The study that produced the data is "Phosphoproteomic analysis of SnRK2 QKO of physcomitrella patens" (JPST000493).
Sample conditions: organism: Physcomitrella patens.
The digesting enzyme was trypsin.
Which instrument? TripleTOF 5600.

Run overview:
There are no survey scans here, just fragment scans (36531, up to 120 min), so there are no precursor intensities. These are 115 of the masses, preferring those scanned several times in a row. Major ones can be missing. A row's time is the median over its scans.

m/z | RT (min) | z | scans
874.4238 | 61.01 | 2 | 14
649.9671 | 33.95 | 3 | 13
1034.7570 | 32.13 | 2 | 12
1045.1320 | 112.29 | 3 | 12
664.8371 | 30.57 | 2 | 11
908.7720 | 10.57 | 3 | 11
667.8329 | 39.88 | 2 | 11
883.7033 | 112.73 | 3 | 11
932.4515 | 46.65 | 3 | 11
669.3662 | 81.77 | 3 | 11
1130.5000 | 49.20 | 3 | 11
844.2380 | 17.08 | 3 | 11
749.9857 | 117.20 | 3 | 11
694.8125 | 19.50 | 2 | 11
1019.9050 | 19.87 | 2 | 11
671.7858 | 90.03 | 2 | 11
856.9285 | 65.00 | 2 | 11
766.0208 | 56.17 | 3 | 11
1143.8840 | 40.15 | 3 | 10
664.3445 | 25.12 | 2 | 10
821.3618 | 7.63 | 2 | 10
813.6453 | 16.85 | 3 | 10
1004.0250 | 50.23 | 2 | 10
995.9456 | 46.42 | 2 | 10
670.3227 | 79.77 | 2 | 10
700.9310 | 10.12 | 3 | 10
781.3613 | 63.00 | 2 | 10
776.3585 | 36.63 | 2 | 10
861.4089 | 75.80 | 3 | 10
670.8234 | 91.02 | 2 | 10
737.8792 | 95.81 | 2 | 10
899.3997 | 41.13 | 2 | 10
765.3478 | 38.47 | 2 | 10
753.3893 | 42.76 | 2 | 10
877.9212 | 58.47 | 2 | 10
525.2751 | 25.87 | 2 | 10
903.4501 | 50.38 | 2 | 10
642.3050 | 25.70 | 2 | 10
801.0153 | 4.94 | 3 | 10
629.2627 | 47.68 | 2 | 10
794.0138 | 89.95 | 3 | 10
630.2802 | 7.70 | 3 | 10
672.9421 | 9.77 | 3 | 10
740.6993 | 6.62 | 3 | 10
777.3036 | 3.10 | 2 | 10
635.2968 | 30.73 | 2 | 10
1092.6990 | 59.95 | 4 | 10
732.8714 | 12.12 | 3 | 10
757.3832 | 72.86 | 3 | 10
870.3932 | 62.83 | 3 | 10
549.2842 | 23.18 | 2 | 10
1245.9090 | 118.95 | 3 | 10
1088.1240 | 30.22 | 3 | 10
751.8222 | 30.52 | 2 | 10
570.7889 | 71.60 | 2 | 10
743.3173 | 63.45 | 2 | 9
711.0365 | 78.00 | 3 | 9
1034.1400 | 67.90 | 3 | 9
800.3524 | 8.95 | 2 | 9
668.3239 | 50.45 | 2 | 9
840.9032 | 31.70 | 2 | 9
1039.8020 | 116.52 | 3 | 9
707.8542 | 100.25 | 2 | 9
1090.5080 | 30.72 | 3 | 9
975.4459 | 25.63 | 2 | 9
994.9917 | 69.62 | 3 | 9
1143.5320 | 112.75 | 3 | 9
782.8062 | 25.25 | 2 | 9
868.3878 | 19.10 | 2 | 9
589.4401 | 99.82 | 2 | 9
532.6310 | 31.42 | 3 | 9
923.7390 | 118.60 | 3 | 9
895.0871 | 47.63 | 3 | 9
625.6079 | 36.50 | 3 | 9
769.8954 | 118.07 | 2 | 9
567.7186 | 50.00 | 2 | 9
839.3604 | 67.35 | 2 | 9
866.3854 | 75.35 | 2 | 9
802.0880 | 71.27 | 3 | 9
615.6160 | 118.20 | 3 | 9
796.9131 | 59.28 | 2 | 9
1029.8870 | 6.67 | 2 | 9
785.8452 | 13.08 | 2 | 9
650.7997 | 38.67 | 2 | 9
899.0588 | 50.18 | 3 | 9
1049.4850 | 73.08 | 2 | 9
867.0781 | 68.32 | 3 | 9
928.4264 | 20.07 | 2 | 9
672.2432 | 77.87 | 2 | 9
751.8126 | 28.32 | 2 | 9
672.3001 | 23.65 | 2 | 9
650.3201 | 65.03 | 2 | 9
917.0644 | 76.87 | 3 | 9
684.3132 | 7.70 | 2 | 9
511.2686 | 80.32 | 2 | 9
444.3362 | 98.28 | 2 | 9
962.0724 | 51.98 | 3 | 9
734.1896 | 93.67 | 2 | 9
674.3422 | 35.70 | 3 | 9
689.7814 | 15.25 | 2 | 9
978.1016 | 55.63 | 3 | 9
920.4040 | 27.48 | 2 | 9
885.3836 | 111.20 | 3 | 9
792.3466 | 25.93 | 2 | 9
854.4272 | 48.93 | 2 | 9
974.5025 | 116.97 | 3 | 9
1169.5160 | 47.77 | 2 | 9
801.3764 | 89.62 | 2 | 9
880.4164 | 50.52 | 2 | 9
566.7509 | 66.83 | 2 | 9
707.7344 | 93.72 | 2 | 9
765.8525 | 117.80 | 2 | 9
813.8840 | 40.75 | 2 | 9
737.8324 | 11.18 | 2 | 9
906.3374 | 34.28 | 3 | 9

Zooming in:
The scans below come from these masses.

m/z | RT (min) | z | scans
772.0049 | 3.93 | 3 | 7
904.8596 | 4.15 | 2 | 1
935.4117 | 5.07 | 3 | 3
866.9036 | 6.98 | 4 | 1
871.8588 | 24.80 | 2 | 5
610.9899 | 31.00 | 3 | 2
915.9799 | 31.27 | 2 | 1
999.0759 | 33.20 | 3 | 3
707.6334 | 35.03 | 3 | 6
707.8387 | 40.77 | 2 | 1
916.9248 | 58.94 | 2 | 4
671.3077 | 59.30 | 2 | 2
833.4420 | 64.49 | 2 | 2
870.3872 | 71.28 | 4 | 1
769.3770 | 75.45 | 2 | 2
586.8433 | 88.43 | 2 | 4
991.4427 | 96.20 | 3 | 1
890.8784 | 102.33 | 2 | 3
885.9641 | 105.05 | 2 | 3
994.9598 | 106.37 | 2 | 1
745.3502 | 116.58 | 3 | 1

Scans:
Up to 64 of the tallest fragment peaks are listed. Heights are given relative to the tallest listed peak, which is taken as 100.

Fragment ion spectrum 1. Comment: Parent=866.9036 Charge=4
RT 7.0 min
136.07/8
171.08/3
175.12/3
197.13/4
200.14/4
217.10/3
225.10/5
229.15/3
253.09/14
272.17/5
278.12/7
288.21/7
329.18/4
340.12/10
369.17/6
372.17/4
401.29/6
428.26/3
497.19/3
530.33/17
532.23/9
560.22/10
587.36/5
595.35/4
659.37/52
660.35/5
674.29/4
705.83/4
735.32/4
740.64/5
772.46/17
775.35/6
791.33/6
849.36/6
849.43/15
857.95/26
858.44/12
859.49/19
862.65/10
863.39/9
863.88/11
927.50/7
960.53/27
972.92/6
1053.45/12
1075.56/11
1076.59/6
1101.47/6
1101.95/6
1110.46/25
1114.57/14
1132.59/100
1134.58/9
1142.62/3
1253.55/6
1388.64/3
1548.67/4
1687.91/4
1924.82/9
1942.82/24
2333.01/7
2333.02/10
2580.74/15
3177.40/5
Peak annotations: 175.12 is y(1) +R; 401.29 is y(3) +LI; 530.33 is y(4) +E; 659.37 is y(5) +E; 772.46 is y(6) +I; 859.49 is y(7) +S; 960.53 is y(8) +T; 1075.56 is y(9) +D; 1132.59 is y(10) +G; 253.09 is b(2) +DH; 340.12 is b(3) +S; 560.22 is b(5) +GY; 863.88 is b(15)(2+); 1942.82 is b(17) +SE; 1053.45 is b(18)(2+) +Y; 1110.46 is b(19)(2+) +N; 740.64 is b(19)(3+); 2333.01 is b(20) +I; 3177.40 is b(28); 1114.57 is y(10)-H2O; 775.35 is b(14)-NH3(2+); 1924.82 is b(17)-H2O; 1101.47 is b(19)-H2O(2+); 1101.95 is b(19)-NH3(2+); 225.10 is a(2); 862.65 is parent-NH3(4+); 497.19 is int(QHAC[Carbamidomethyl]); 136.07 is Y immonium
First choice: DHSGYLTVDELQHAC[Carbamidomethyl]SEYNIGDTSIEELIR
Estimated confidence: confident, 99%

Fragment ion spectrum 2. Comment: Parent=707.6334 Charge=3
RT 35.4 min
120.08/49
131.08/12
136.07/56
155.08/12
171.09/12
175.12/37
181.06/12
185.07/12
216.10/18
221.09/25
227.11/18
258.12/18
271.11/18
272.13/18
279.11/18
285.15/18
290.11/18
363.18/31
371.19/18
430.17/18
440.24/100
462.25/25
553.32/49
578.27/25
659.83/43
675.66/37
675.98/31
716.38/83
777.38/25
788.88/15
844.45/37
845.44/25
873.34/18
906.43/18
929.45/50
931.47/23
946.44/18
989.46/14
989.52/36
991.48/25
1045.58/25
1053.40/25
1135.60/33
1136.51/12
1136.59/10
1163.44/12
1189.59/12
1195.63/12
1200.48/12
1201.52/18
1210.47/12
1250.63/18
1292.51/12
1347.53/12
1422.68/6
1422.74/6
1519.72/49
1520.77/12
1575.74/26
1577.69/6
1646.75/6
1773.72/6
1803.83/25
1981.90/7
Peak annotations: 175.12 is y(1) +R; 440.24 is y(3) +HQ; 553.32 is y(4) +L; 716.38 is y(5) +Y; 844.45 is y(6) +Q; 931.47 is y(7) +S; 1575.74 is y(14); 221.09 is b(2) +YG; 290.11 is b(3)-H3PO4; 216.10 is int(GTG); 120.08 is F immonium
First choice: YGS[Phospho]GTGPGDNFGSQYLHQR
Estimated confidence: leaning, 75%
Close rivals: YGSGT[Phospho]GPGDNFGSQYLHQR, doubtful, 20%

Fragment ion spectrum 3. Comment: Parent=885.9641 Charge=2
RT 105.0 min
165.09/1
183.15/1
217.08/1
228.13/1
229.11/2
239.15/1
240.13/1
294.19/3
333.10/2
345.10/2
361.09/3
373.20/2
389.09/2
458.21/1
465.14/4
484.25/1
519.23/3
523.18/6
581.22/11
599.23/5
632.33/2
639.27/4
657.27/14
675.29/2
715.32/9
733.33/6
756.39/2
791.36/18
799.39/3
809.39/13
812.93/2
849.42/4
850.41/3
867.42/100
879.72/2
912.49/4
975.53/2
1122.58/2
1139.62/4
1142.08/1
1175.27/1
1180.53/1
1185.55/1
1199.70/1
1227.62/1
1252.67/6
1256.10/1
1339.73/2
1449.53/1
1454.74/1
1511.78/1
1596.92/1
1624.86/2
Peak annotations: 519.23 is y(5); 632.33 is y(6) +L; 799.39 is b(7); 912.49 is b(8) +L; 1139.62 is b(10) +NL; 1252.67 is b(11) +L; 1339.73 is b(12) +S; 1454.74 is b(13) +D; 1511.78 is b(14) +G; 756.39 is b(14)(2+); 1624.86 is b(15) +L; 812.93 is b(15)(2+); 239.15 is b(2)-H2O; 240.13 is b(2)-NH3; 1122.58 is b(10)-NH3
First choice: KQEGEQVLNLLSDGLQ
Estimated confidence: fairly confident, 90%

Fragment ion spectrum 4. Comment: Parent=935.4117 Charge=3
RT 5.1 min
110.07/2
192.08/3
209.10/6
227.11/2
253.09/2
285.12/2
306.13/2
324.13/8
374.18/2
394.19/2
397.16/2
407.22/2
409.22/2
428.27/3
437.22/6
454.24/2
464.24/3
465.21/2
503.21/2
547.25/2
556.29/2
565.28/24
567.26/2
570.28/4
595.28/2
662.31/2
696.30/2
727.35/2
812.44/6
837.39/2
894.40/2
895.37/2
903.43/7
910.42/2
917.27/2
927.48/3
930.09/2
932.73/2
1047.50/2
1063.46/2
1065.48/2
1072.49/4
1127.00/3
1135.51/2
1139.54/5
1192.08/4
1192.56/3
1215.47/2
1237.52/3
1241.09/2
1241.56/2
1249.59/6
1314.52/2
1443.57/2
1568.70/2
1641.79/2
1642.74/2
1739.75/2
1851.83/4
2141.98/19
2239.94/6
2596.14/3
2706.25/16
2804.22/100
Peak annotations: 428.27 is y(3) +PRR; 595.28 is y(4) +S[Phospho]; 910.42 is y(7) +SEV; 1237.52 is y(10) +PDD; 1739.75 is y(14); 2239.94 is y(19); 2596.14 is y(22) +DLQ; 209.10 is b(2) +AH; 324.13 is b(3) +D; 437.22 is b(4) +L; 565.28 is b(5) +Q; 1065.48 is b(10); 812.44 is y(7)-H3PO4; 927.48 is y(8)-H3PO4; 464.24 is y(8)-H3PO4(2+); 1139.54 is y(10)-H3PO4; 570.28 is y(10)-H3PO4(2+); 2141.98 is y(19)-H3PO4; 1135.51 is y(20)-H3PO4(2+); 1192.08 is y(21)-H3PO4(2+); 1249.59 is y(22)-H3PO4(2+); 547.25 is b(5)-H2O; 1047.50 is b(10)-H2O; 409.22 is a(4); 2804.22 is parent
First choice: AHDLQPSTSQPEFEPDDSEVS[Phospho]PRR
Estimated confidence: fairly confident, 85%

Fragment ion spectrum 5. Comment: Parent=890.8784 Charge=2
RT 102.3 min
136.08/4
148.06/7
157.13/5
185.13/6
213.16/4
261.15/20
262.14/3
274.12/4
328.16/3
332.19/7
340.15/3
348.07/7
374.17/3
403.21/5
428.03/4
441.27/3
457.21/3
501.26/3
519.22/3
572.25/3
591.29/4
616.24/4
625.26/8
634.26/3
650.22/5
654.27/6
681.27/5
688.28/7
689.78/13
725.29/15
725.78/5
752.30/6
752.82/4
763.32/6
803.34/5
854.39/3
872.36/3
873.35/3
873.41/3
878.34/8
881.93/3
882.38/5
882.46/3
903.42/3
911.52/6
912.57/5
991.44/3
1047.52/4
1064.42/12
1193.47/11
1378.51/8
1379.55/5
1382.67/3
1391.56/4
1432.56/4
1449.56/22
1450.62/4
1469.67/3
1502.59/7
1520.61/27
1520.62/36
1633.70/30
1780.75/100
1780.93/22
Peak annotations: 148.06 is y(1) +E; 261.15 is y(2) +L; 332.19 is y(3) +A; 403.21 is y(4) +A; 903.42 is y(8); 650.22 is b(3) +C[Glutathione]LQ; 763.32 is b(4) +L; 878.34 is b(5) +D; 1064.42 is b(6) +W; 1193.47 is b(7) +E; 1449.56 is b(10) +NAA; 1520.62 is b(11) +A; 1633.70 is b(12) +L; 1432.56 is b(10)-NH3; 1502.59 is b(11)-H2O; 882.38 is parent-NH3(2+); 1780.75 is parent
First choice: C[Glutathione]LQLDWENAAALE
Estimated confidence: fairly confident, 85%

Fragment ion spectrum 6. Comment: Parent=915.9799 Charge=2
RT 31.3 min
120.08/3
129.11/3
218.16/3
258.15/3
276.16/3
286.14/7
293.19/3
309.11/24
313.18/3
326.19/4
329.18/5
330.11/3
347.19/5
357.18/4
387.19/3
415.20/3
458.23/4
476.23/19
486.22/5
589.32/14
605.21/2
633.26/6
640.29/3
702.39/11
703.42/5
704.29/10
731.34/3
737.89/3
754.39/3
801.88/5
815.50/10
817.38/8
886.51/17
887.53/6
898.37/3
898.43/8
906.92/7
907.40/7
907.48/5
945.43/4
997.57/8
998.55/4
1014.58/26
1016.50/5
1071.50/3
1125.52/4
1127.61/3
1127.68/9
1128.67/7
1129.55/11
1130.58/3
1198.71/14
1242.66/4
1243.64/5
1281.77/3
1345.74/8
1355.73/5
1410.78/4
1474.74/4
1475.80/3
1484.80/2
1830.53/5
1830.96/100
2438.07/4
Peak annotations: 347.19 is y(3) +EAK; 476.23 is y(4) +E; 589.32 is y(5) +I; 702.39 is y(6) +L; 815.50 is y(7) +L; 886.51 is y(8) +A; 1014.58 is y(9) +Q; 1127.68 is y(10) +I; 1198.71 is y(11) +A; 1345.74 is y(12) +M[Oxidation]; 737.89 is y(13)(2+) +E; 286.14 is b(3) +ADV; 357.18 is b(4) +A; 486.22 is b(5) +E; 633.26 is b(6) +M[Oxidation]; 704.29 is b(7) +A; 817.38 is b(8) +I; 945.43 is b(9) +Q; 1129.55 is b(11) +AL; 1242.66 is b(12) +L; 1355.73 is b(13) +I; 1484.80 is b(14) +E; 329.18 is y(3)-H2O; 458.23 is y(4)-H2O; 997.57 is y(9)-NH3; 1410.78 is y(13)-CH4SO; 640.29 is b(7)-CH4SO; 258.15 is a(3); 907.48 is parent-NH3(2+)
First choice: ADVAEM[Oxidation]AIQALLIEEAK
Estimated confidence: confident, 99%

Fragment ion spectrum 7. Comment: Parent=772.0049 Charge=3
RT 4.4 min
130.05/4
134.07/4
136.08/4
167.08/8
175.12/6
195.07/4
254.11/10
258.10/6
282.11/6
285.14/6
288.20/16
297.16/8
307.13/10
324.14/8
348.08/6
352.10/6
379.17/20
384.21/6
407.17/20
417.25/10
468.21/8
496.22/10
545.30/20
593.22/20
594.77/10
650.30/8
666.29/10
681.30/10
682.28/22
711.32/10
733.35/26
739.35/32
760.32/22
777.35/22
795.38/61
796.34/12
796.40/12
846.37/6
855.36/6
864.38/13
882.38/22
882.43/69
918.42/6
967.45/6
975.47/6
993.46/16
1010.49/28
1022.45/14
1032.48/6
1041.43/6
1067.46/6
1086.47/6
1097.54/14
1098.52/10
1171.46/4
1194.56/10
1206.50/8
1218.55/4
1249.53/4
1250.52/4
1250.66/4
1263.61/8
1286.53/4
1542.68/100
Peak annotations: 175.12 is y(1) +R; 288.20 is y(2) +L; 417.25 is y(3) +E; 545.30 is y(4) +Q; 882.43 is y(7) +SSY; 1010.49 is y(8) +Q; 1194.56 is y(10) +PS; 760.32 is y(13)(2+) +SAS[Phospho]; 496.22 is b(5); 682.28 is b(7) +DA; 993.46 is y(8)-NH3; 1263.61 is y(11)-H3PO4; 407.17 is b(4)-H2O; 593.22 is b(6)-H2O; 777.35 is b(8)-H2O; 864.38 is b(9)-H2O; 468.21 is b(10)-H2O(2+); 1022.45 is b(11)-H3PO4; 1286.53 is b(13)-H2O; 711.32 is b(15)-H3PO4(2+); 739.35 is parent-H3PO4(3+); 136.08 is Y immonium
First choice: ETGHADAISAS[Phospho]PSQSSYQELR
Estimated confidence: tentative, 60%
Close rivals: ETGHADAIS[Phospho]ASPSQSSYQELR, doubtful, 35%

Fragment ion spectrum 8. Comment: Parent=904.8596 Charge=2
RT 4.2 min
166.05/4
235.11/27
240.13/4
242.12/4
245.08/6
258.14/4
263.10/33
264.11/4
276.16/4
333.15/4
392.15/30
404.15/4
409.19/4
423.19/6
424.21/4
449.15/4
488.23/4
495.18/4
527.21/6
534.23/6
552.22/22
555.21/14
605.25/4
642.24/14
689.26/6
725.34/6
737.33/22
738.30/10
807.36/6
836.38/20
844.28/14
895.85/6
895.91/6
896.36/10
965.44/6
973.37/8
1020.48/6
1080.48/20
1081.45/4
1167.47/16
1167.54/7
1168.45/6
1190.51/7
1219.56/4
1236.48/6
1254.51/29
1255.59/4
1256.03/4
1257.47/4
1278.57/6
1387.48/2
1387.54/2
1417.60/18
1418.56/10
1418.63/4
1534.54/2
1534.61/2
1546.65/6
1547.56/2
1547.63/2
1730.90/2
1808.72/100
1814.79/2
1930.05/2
Peak annotations: 423.19 is y(3) +M[Oxidation]EK; 552.22 is y(4) +E; 737.33 is y(6) +NA; 836.38 is y(7) +V; 965.44 is y(8) +E; 1167.47 is y(10) +SD; 1254.51 is y(11) +S; 1417.60 is y(12) +Y; 1546.65 is y(13) +E; 263.10 is b(2) +DF; 392.15 is b(3) +E; 555.21 is b(4) +Y; 642.24 is b(5) +S; 1257.47 is b(11); 258.14 is y(2)-H2O; 534.23 is y(4)-H2O; 1190.51 is y(11)-CH4SO; 1236.48 is y(11)-H2O; 1168.45 is b(10)-H2O; 235.11 is a(2); 527.21 is a(4); 895.85 is parent-H2O(2+); 896.36 is parent-NH3(2+); 1808.72 is parent; 245.08 is int(DE)
First choice: DFEYSSDEVNAEM[Oxidation]EK
Estimated confidence: confident, 99%

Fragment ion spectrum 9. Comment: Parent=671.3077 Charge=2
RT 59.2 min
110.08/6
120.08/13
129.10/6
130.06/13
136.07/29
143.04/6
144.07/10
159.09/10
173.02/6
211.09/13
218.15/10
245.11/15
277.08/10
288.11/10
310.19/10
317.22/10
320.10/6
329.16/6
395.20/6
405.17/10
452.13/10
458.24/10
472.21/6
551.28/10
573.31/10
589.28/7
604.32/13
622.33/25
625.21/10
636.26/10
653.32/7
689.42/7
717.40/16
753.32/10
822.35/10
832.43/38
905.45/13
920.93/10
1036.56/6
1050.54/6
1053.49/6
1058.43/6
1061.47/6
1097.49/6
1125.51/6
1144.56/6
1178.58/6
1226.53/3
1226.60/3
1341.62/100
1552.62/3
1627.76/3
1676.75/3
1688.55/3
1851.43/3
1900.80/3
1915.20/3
Peak annotations: 218.15 is y(2) +AK; 317.22 is y(3) +V; 604.32 is y(6) +SEA; 717.40 is y(7) +L; 832.43 is y(8) +D; 625.21 is b(5); 1144.56 is y(11)-H3PO4; 1097.49 is b(11)-H3PO4; 129.10 is a(2); 622.33 is parent-H3PO4(2+); 159.09 is W immonium
First choice: VGS[Phospho]WDLSEAVAK
Estimated confidence: confident, 99%

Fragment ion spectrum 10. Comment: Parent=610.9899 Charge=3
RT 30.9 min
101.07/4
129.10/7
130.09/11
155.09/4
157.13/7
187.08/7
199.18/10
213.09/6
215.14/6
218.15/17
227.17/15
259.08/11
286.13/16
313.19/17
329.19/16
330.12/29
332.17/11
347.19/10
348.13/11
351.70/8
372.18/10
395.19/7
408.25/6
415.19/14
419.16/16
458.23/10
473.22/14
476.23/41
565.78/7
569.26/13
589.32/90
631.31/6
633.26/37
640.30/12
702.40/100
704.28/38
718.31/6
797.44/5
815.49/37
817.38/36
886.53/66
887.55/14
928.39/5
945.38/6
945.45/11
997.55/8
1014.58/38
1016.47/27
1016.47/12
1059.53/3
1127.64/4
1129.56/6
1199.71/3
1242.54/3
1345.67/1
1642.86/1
Same neutral mass as scan 6, in a different charge state and at about the same time. The peaks in common include scan 6's b(11), y(3), y(4), y(5), y(6), y(7), y(8) and y(9).
Peak annotations: 218.15 is y(2) +AK; 347.19 is y(3) +E; 476.23 is y(4) +E; 589.32 is y(5) +I; 702.40 is y(6) +L; 351.70 is y(6)(2+); 815.49 is y(7) +L; 408.25 is y(7)(2+); 886.53 is y(8) +A; 1014.58 is y(9) +Q; 633.26 is b(6); 704.28 is b(7) +A; 817.38 is b(8) +I; 945.45 is b(9) +Q; 1016.47 is b(10) +A; 1129.56 is b(11) +L; 130.09 is y(1)-NH3; 329.19 is y(3)-H2O; 458.23 is y(4)-H2O; 997.55 is y(9)-NH3; 569.26 is b(6)-CH4SO; 640.30 is b(7)-CH4SO; 199.18 is int(LL-CO); 227.17 is int(LL); 313.19 is int(AIQ); 348.13 is int(AEM[Oxidation]); 419.16 is int(AEM[Oxidation]A)
First choice: ADVAEM[Oxidation]AIQALLIEEAK
Estimated confidence: confident, 99%

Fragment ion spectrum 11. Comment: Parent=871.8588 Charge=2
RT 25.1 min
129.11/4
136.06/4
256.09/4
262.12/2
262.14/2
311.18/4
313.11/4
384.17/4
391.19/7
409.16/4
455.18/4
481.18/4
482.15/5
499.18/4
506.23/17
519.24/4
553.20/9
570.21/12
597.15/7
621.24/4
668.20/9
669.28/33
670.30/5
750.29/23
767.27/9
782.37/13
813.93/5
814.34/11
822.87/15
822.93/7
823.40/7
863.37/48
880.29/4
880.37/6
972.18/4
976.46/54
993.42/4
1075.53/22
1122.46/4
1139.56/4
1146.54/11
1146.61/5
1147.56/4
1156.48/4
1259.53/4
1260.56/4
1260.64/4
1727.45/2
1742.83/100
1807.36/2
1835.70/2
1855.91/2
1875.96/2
Peak annotations: 391.19 is y(3) +TDR; 506.23 is y(4) +D; 621.24 is y(5) +D; 750.29 is y(6) +E; 863.37 is y(7) +L; 976.46 is y(8) +I; 1075.53 is y(9) +V; 814.34 is y(14)(2+); 597.15 is b(5); 668.20 is b(6) +A; 767.27 is b(7) +V; 993.42 is b(9) +IL; 1122.46 is b(10) +E; 499.18 is b(5)-H3PO4; 570.21 is b(6)-H3PO4; 669.28 is b(7)-H3PO4; 782.37 is b(8)-H3PO4; 822.87 is parent-H3PO4(2+)
First choice: DAS[Phospho]ENAVILEDDTDR
Estimated confidence: confident, 99%

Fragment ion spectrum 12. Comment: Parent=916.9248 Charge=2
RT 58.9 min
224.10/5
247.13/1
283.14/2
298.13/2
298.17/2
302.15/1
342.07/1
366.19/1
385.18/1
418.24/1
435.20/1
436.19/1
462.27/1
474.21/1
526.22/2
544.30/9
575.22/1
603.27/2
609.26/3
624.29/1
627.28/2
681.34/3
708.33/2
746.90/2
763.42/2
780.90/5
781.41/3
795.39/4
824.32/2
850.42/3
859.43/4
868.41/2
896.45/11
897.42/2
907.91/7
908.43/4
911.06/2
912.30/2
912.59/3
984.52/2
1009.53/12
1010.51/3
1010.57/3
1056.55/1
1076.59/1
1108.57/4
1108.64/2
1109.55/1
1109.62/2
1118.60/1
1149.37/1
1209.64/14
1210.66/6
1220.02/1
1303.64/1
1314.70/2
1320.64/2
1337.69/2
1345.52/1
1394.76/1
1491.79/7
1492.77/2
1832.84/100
Peak annotations: 247.13 is y(2) +LD; 544.30 is y(5) +PSL; 681.34 is y(6) +H; 795.39 is y(7) +N; 896.45 is y(8) +T; 1009.53 is y(9) +L; 1209.64 is y(11) +TV; 1337.69 is y(12) +Q; 1491.79 is y(14) +PG; 342.07 is b(3) +SSS[Phospho]; 824.32 is b(8); 850.42 is b(16)(2+); 780.90 is y(15)-H3PO4(2+); 526.22 is b(6)-H3PO4; 627.28 is b(7)-H3PO4; 907.91 is parent-H2O(2+); 908.43 is parent-NH3(2+); 1832.84 is parent; 283.14 is int(PGQ); 298.17 is int(PSL)
First choice: SSS[Phospho]PGQTVLTNHPSLLD
Estimated confidence: fairly confident, 90%
Close rivals: S[Phospho]SSPGQTVLTNHPSLLD, doubtful, 5%

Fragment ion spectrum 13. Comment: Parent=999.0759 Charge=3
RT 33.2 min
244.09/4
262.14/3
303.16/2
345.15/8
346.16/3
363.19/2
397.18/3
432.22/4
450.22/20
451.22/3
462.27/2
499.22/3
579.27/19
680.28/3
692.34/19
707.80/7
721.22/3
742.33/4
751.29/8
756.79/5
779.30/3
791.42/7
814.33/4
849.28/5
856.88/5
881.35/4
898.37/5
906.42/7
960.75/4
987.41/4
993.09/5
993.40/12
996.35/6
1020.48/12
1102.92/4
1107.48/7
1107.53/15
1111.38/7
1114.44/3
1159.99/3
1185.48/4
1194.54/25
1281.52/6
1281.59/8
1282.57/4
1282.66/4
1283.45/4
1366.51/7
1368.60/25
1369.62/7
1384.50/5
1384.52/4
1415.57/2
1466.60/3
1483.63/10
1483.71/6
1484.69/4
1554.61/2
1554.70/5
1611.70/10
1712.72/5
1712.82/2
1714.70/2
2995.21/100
Peak annotations: 262.14 is y(2) +DK; 363.19 is y(3) +T; 450.22 is y(4) +S; 579.27 is y(5) +E; 692.34 is y(6) +L; 791.42 is y(7) +V; 1020.48 is y(9) +ND; 1107.53 is y(10) +S; 1194.54 is y(11) +S; 1281.59 is y(12) +S; 1368.60 is y(13) +S; 1483.63 is y(14) +D; 742.33 is y(14)(2+); 1554.70 is y(15) +A; 1611.70 is y(16) +G; 1712.72 is y(17) +T; 856.88 is y(17)(2+); 721.22 is b(5); 849.28 is b(7) +GA; 996.35 is b(8) +F; 1111.38 is b(9) +D; 1283.45 is b(11) +TA; 1384.52 is b(12) +T; 756.79 is b(14)(2+) +GA; 1102.92 is b(21)(2+); 346.16 is y(3)-NH3; 1466.60 is y(14)-NH3; 680.28 is b(6)-H3PO4; 898.37 is b(8)-H3PO4; 1114.44 is b(10)-H3PO4; 1185.48 is b(11)-H3PO4; 1366.51 is b(12)-H2O; 707.80 is b(14)-H3PO4(2+); 1159.99 is b(23)-H3PO4(2+); 993.40 is parent-NH3(3+); 2995.21 is parent; 244.09 is int(DGA)
First choice: S[Phospho]M[Oxidation]KYDGAFDTATGADSSSSNDVLESTDK
Estimated confidence: confident, 98%

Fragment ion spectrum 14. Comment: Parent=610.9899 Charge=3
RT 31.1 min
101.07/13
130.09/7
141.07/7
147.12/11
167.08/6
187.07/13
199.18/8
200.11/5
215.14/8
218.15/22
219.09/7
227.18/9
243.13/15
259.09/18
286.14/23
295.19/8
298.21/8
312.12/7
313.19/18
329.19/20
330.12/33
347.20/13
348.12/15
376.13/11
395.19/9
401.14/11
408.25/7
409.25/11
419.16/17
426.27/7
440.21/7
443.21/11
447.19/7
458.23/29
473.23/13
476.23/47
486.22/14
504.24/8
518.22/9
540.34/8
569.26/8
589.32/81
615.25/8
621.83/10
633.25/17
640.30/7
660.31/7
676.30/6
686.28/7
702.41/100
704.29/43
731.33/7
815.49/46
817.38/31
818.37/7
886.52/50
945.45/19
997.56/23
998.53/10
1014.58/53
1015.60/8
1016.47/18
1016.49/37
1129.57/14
The same precursor as scan 10 and at about the same time. The peaks in common include scan 10's y(2), y(4), y(5), y(6), y(7), y(7)(2+), y(8) and y(9).
Peak annotations: 147.12 is y(1) +K; 218.15 is y(2) +A; 476.23 is y(4) +EE; 589.32 is y(5) +I; 702.41 is y(6) +L; 815.49 is y(7) +L; 408.25 is y(7)(2+); 886.52 is y(8) +A; 1014.58 is y(9) +Q; 187.07 is b(2) +AD; 286.14 is b(3) +V; 486.22 is b(5) +AE; 633.25 is b(6) +M[Oxidation]; 704.29 is b(7) +A; 817.38 is b(8) +I; 945.45 is b(9) +Q; 1016.47 is b(10) +A; 1129.57 is b(11) +L; 130.09 is y(1)-NH3; 329.19 is y(3)-H2O; 458.23 is y(4)-H2O; 997.56 is y(9)-NH3; 569.26 is b(6)-CH4SO; 615.25 is b(6)-H2O; 686.28 is b(7)-H2O; 676.30 is a(7); 215.14 is int(IE-CO); 243.13 is int(IE); 298.21 is int(ALL); 348.12 is int(AEM[Oxidation]); 419.16 is int(AEM[Oxidation]A); 426.27 is int(IQAL); 447.19 is int(VAEM[Oxidation]); 101.07 is Q immonium
First choice: ADVAEM[Oxidation]AIQALLIEEAK
Estimated confidence: confident, 99%

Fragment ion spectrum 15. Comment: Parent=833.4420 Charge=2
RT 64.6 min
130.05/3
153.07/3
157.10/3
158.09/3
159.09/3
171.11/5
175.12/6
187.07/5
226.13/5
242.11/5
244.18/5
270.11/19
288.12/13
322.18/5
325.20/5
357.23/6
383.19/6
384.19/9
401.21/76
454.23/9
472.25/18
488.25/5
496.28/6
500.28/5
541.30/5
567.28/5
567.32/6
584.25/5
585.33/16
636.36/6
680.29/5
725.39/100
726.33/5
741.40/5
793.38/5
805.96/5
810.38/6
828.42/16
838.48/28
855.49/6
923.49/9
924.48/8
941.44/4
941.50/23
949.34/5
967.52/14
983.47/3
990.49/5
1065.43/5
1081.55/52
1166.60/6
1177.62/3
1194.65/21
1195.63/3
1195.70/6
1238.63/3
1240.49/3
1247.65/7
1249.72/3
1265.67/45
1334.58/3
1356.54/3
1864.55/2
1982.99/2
Peak annotations: 175.12 is y(1) +R; 500.28 is y(4) +VPE; 725.39 is y(6) +PQ; 838.48 is y(7) +L; 967.52 is y(8) +E; 1081.55 is y(9) +N; 1194.65 is y(10) +I; 187.07 is b(2) +DA; 288.12 is b(3) +T; 401.21 is b(4) +I; 472.25 is b(5) +A; 585.33 is b(6) +I; 828.42 is b(8) +NE; 941.50 is b(9) +L; 1166.60 is b(11) +PQ; 1265.67 is b(12) +V; 158.09 is y(1)-NH3; 384.19 is y(3)-NH3; 1177.62 is y(10)-NH3; 270.11 is b(3)-H2O; 383.19 is b(4)-H2O; 454.23 is b(5)-H2O; 567.32 is b(6)-H2O; 810.38 is b(8)-H2O; 923.49 is b(9)-H2O; 924.48 is b(9)-NH3; 1247.65 is b(12)-H2O
First choice: DATIAINELPQVPER
Estimated confidence: confident, 99%

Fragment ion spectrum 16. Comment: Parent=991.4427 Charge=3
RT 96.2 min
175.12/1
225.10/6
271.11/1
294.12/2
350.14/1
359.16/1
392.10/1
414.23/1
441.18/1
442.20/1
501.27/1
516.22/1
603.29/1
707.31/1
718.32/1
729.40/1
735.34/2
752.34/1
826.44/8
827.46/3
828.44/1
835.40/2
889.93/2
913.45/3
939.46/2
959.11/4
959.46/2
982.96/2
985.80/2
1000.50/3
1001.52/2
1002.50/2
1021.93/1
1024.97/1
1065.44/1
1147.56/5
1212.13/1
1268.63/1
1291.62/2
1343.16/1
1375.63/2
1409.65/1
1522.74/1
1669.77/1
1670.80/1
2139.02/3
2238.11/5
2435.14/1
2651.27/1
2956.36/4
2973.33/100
Peak annotations: 175.12 is y(1) +R; 729.40 is y(7); 826.44 is y(8) +P; 1000.50 is y(10) +SS; 1147.56 is y(11) +F; 1522.74 is y(14) +NNF; 1669.77 is y(15) +F; 835.40 is y(15)(2+); 939.46 is y(17)(2+) +HA; 225.10 is b(2) +SH; 516.22 is b(5) +SFG; 294.12 is b(3)-H2O; 441.18 is b(4)-H2O; 1021.93 is b(20)-NH3(2+); 1024.97 is b(21)-H3PO4(2+); 1065.44 is b(21)-NH3(2+)
First choice: SHSFGGGGS[Phospho]AGLHAFNNFFSSPPSSPVSR
Estimated confidence: leaning, 65%
Close rivals: SHS[Phospho]FGGGGSAGLHAFNNFFSSPPSSPVSR, doubtful, 20%

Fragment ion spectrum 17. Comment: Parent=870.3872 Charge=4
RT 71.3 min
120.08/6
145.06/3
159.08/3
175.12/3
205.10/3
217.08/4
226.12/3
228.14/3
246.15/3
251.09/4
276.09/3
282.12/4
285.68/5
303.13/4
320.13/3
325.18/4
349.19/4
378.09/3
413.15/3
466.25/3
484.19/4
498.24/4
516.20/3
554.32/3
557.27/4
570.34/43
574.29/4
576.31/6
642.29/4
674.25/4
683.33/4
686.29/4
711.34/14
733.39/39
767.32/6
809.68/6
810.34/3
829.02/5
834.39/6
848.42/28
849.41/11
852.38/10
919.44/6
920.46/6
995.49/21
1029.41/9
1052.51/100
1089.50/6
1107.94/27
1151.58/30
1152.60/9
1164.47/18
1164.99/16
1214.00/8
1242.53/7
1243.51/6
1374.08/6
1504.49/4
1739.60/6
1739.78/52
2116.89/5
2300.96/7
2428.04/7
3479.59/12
Peak annotations: 175.12 is y(1) +R; 246.15 is y(2) +A; 570.34 is y(5) +PQV; 733.39 is y(6) +Y; 848.42 is y(7) +D; 995.49 is y(8) +F; 498.24 is y(8)(2+); 1052.51 is y(9) +G; 1151.58 is y(10) +V; 576.31 is y(10)(2+); 159.08 is b(2) +SA; 574.29 is b(6); 711.34 is b(7) +H; 1107.94 is b(20)(2+); 1164.47 is b(21)(2+) +I; 1214.00 is b(22)(2+) +V; 809.68 is b(22)(3+); 1242.53 is b(23)(2+) +G; 557.27 is b(6)-NH3; 1089.50 is b(11)-H3PO4; 1739.78 is b(17)-H3PO4; 2116.89 is b(20)-H3PO4; 205.10 is int(GF); 226.12 is int(PQ); 303.13 is int(SSQ); 320.13 is int(GFD); 120.08 is F immonium
First choice: SASSQIHPPDS[Phospho]PTHSEVDM[Oxidation]DIVGFDYPQVAR
Estimated confidence: leaning, 75%
Close rivals: SASSQIHPPDSPTHS[Phospho]EVDM[Oxidation]DIVGFDYPQVAR, doubtful, 10%

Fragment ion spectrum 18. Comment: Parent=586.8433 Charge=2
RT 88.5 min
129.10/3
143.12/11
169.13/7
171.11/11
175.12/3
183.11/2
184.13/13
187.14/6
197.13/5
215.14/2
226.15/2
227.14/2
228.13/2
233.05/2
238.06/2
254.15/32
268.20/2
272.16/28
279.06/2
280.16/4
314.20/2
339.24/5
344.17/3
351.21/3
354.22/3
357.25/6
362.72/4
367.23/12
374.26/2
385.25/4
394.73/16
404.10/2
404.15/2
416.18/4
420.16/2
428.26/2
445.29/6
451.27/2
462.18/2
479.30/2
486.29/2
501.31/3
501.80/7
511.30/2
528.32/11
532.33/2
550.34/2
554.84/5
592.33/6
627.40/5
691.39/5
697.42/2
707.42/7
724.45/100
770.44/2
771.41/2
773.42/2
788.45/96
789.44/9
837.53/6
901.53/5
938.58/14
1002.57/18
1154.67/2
Peak annotations: 175.12 is y(1) +R; 374.26 is y(3) +KA; 445.29 is y(4) +A; 592.33 is y(5) +M[Oxidation]; 691.39 is y(6) +V; 788.45 is y(7) +P; 394.73 is y(7)(2+); 901.53 is y(8) +I; 451.27 is y(8)(2+); 1002.57 is y(9) +T; 501.80 is y(9)(2+); 171.11 is b(2) +AV; 272.16 is b(3) +T; 385.25 is b(4) +I; 428.26 is y(4)-NH3; 528.32 is y(5)-CH4SO; 627.40 is y(6)-CH4SO; 724.45 is y(7)-CH4SO; 771.41 is y(7)-NH3; 362.72 is y(7)-CH4SO(2+); 837.53 is y(8)-CH4SO; 938.58 is y(9)-CH4SO; 254.15 is b(3)-H2O; 367.23 is b(4)-H2O; 143.12 is a(2); 357.25 is a(4); 554.84 is parent-CH4SO(2+); 169.13 is int(PV-CO); 197.13 is int(PV); 344.17 is int(PVM[Oxidation])
First choice: AVTIPVM[Oxidation]AKAR
Estimated confidence: confident, 99%

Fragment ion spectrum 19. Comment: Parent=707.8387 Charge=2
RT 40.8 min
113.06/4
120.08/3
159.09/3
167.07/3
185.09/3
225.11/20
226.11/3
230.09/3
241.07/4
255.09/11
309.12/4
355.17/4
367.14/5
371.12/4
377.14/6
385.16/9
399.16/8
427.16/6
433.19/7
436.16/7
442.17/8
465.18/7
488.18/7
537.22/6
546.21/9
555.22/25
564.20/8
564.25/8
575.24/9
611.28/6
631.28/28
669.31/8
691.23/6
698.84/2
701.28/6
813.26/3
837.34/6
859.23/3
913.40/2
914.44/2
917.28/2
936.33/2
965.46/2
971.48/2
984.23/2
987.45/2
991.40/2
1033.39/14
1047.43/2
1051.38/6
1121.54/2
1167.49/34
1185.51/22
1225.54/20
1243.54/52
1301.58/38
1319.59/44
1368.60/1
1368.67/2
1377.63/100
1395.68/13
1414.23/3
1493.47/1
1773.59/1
Peak annotations: none
First choice: none found

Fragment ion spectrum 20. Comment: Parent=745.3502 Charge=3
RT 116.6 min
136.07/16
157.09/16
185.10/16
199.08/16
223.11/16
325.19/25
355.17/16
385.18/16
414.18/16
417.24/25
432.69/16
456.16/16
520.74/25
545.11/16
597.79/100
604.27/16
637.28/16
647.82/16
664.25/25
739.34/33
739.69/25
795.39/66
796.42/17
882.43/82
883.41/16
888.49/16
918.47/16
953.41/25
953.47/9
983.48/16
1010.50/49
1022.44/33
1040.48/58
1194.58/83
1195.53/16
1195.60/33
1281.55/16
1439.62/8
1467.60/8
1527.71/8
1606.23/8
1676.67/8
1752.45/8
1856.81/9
Peak annotations: 417.24 is y(3) +ELR; 795.39 is y(6) +SYQ; 882.43 is y(7) +S; 1010.50 is y(8) +Q; 1194.58 is y(10) +PS; 597.79 is y(10)(2+); 1040.48 is b(11); 520.74 is b(11)(2+); 1439.62 is b(15); 1022.44 is b(11)-H2O; 739.34 is parent-H2O(3+); 136.07 is Y immonium
First choice: ETGHADAISASPSQSSYQELR
Estimated confidence: fairly confident, 90%

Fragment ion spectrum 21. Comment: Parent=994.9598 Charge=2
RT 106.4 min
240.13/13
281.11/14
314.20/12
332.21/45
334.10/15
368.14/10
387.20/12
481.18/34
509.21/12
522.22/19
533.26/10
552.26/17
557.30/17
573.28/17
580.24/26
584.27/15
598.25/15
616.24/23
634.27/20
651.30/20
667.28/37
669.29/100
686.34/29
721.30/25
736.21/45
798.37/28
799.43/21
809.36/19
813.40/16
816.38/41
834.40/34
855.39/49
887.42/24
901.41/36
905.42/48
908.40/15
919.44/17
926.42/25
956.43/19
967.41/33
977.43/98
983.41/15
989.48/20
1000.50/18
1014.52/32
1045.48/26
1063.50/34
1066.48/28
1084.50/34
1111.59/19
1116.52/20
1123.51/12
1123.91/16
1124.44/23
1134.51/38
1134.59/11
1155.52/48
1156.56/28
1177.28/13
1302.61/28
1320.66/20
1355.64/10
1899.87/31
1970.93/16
Peak annotations: 522.22 is y(5); 669.29 is y(6) +F; 855.39 is y(8) +SV; 926.42 is y(9) +A; 1084.50 is y(11) +SA; 1155.52 is y(12) +A; 1355.64 is y(14) +SI; 634.27 is b(7); 721.30 is b(8) +S; 834.40 is b(9) +I; 905.42 is b(10) +A; 1063.50 is b(12) +SA; 1134.51 is b(13) +A; 1899.87 is b(20); 908.40 is y(9)-H2O; 1066.48 is y(11)-H2O; 816.38 is b(9)-H2O; 887.42 is b(10)-H2O; 1045.48 is b(12)-H2O; 1116.52 is b(13)-H2O; 1302.61 is b(15)-H2O
First choice: SATESSASIASAASVFM[Oxidation]ADVA
Estimated confidence: fairly confident, 90%

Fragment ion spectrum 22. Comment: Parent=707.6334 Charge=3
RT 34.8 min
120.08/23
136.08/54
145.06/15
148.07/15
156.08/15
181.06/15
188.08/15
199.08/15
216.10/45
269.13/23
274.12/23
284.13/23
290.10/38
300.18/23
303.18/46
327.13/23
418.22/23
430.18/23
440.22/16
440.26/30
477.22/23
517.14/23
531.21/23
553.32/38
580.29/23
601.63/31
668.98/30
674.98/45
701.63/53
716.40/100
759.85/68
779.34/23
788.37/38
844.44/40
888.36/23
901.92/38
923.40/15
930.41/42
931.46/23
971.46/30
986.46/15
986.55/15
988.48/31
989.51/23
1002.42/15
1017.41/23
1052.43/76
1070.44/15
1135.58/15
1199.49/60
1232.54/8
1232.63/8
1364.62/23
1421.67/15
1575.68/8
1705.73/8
Peak annotations: 303.18 is y(2) +QR; 553.32 is y(4) +LH; 716.40 is y(5) +Y; 844.44 is y(6) +Q; 931.46 is y(7) +S; 988.48 is y(8) +G; 1135.58 is y(9) +F; 1364.62 is y(11) +DN; 1421.67 is y(12) +G; 759.85 is y(13)(2+) +P; 788.37 is y(14)(2+) +G; 971.46 is y(8)-NH3; 901.92 is y(17)-H3PO4(2+); 930.41 is y(18)-H3PO4(2+); 888.36 is b(10)-H3PO4; 674.98 is parent-H3PO4(3+); 701.63 is parent-H2O(3+); 145.06 is int(GS); 327.13 is int(GPGD); 120.08 is F immonium; 136.08 is Y immonium
First choice: YGS[Phospho]GTGPGDNFGSQYLHQR
Estimated confidence: leaning, 80%
Close rivals: YGSGT[Phospho]GPGDNFGSQYLHQR, doubtful, 20%

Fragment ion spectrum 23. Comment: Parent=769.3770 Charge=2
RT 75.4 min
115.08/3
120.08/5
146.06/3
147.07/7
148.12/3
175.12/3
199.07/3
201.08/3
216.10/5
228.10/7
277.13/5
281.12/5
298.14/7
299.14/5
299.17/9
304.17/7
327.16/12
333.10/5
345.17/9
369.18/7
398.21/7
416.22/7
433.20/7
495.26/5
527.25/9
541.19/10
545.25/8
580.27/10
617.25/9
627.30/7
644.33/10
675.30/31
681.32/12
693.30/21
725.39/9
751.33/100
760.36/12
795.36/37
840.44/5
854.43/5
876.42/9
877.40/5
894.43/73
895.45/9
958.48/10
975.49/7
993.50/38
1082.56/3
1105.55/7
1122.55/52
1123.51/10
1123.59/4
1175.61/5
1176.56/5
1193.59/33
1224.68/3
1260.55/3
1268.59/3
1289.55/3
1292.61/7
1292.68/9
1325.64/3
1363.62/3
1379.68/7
Peak annotations: 175.12 is y(1) +R; 304.17 is y(2) +E; 433.20 is y(3) +E; 580.27 is y(4) +F; 681.32 is y(5) +T; 795.36 is y(6) +N; 894.43 is y(7) +V; 993.50 is y(8) +V; 1122.55 is y(9) +Q[Deamidated]; 1193.59 is y(10) +A; 1379.68 is y(12) +SV; 345.17 is b(4); 416.22 is b(5) +A; 545.25 is b(6) +Q[Deamidated]; 644.33 is b(7) +V; 958.48 is b(10) +VNT; 1105.55 is b(11) +F; 1363.62 is b(13) +EE; 876.42 is y(7)-H2O; 877.40 is y(7)-NH3; 975.49 is y(8)-H2O; 1176.56 is y(10)-NH3; 327.16 is b(4)-H2O; 398.21 is b(5)-H2O; 527.25 is b(6)-H2O; 627.30 is b(7)-NH3; 725.39 is b(8)-H2O; 760.36 is parent-H2O(2+); 216.10 is int(NT); 120.08 is F immonium
First choice: ASSVAQ[Deamidated]VVNTFEER
Estimated confidence: confident, 99%

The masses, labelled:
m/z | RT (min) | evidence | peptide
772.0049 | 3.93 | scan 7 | ETGHADAISAS[Phospho]PSQSSYQELR (site uncertain)
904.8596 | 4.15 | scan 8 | DFEYSSDEVNAEM[Oxidation]EK
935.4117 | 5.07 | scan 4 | AHDLQPSTSQPEFEPDDSEVS[Phospho]PRR
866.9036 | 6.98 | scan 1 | DHSGYLTVDELQHAC[Carbamidomethyl]SEYNIGDTSIEELIR
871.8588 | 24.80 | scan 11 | DAS[Phospho]ENAVILEDDTDR
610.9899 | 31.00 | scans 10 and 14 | ADVAEM[Oxidation]AIQALLIEEAK
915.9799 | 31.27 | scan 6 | ADVAEM[Oxidation]AIQALLIEEAK
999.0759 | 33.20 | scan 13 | S[Phospho]M[Oxidation]KYDGAFDTATGADSSSSNDVLESTDK
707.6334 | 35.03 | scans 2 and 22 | YGS[Phospho]GTGPGDNFGSQYLHQR (site uncertain)
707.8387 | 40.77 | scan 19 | unassigned
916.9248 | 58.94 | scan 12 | SSS[Phospho]PGQTVLTNHPSLLD (site uncertain)
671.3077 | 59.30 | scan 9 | VGS[Phospho]WDLSEAVAK
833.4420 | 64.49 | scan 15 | DATIAINELPQVPER
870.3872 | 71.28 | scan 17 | SASSQIHPPDS[Phospho]PTHSEVDM[Oxidation]DIVGFDYPQVAR (site uncertain)
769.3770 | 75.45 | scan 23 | ASSVAQ[Deamidated]VVNTFEER
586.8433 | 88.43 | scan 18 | AVTIPVM[Oxidation]AKAR
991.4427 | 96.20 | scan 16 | SHSFGGGGS[Phospho]AGLHAFNNFFSSPPSSPVSR (site uncertain)
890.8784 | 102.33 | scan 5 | C[Glutathione]LQLDWENAAALE
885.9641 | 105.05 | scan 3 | KQEGEQVLNLLSDGLQ
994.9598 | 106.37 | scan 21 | SATESSASIASAASVFM[Oxidation]ADVA
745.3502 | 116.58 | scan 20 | ETGHADAISASPSQSSYQELR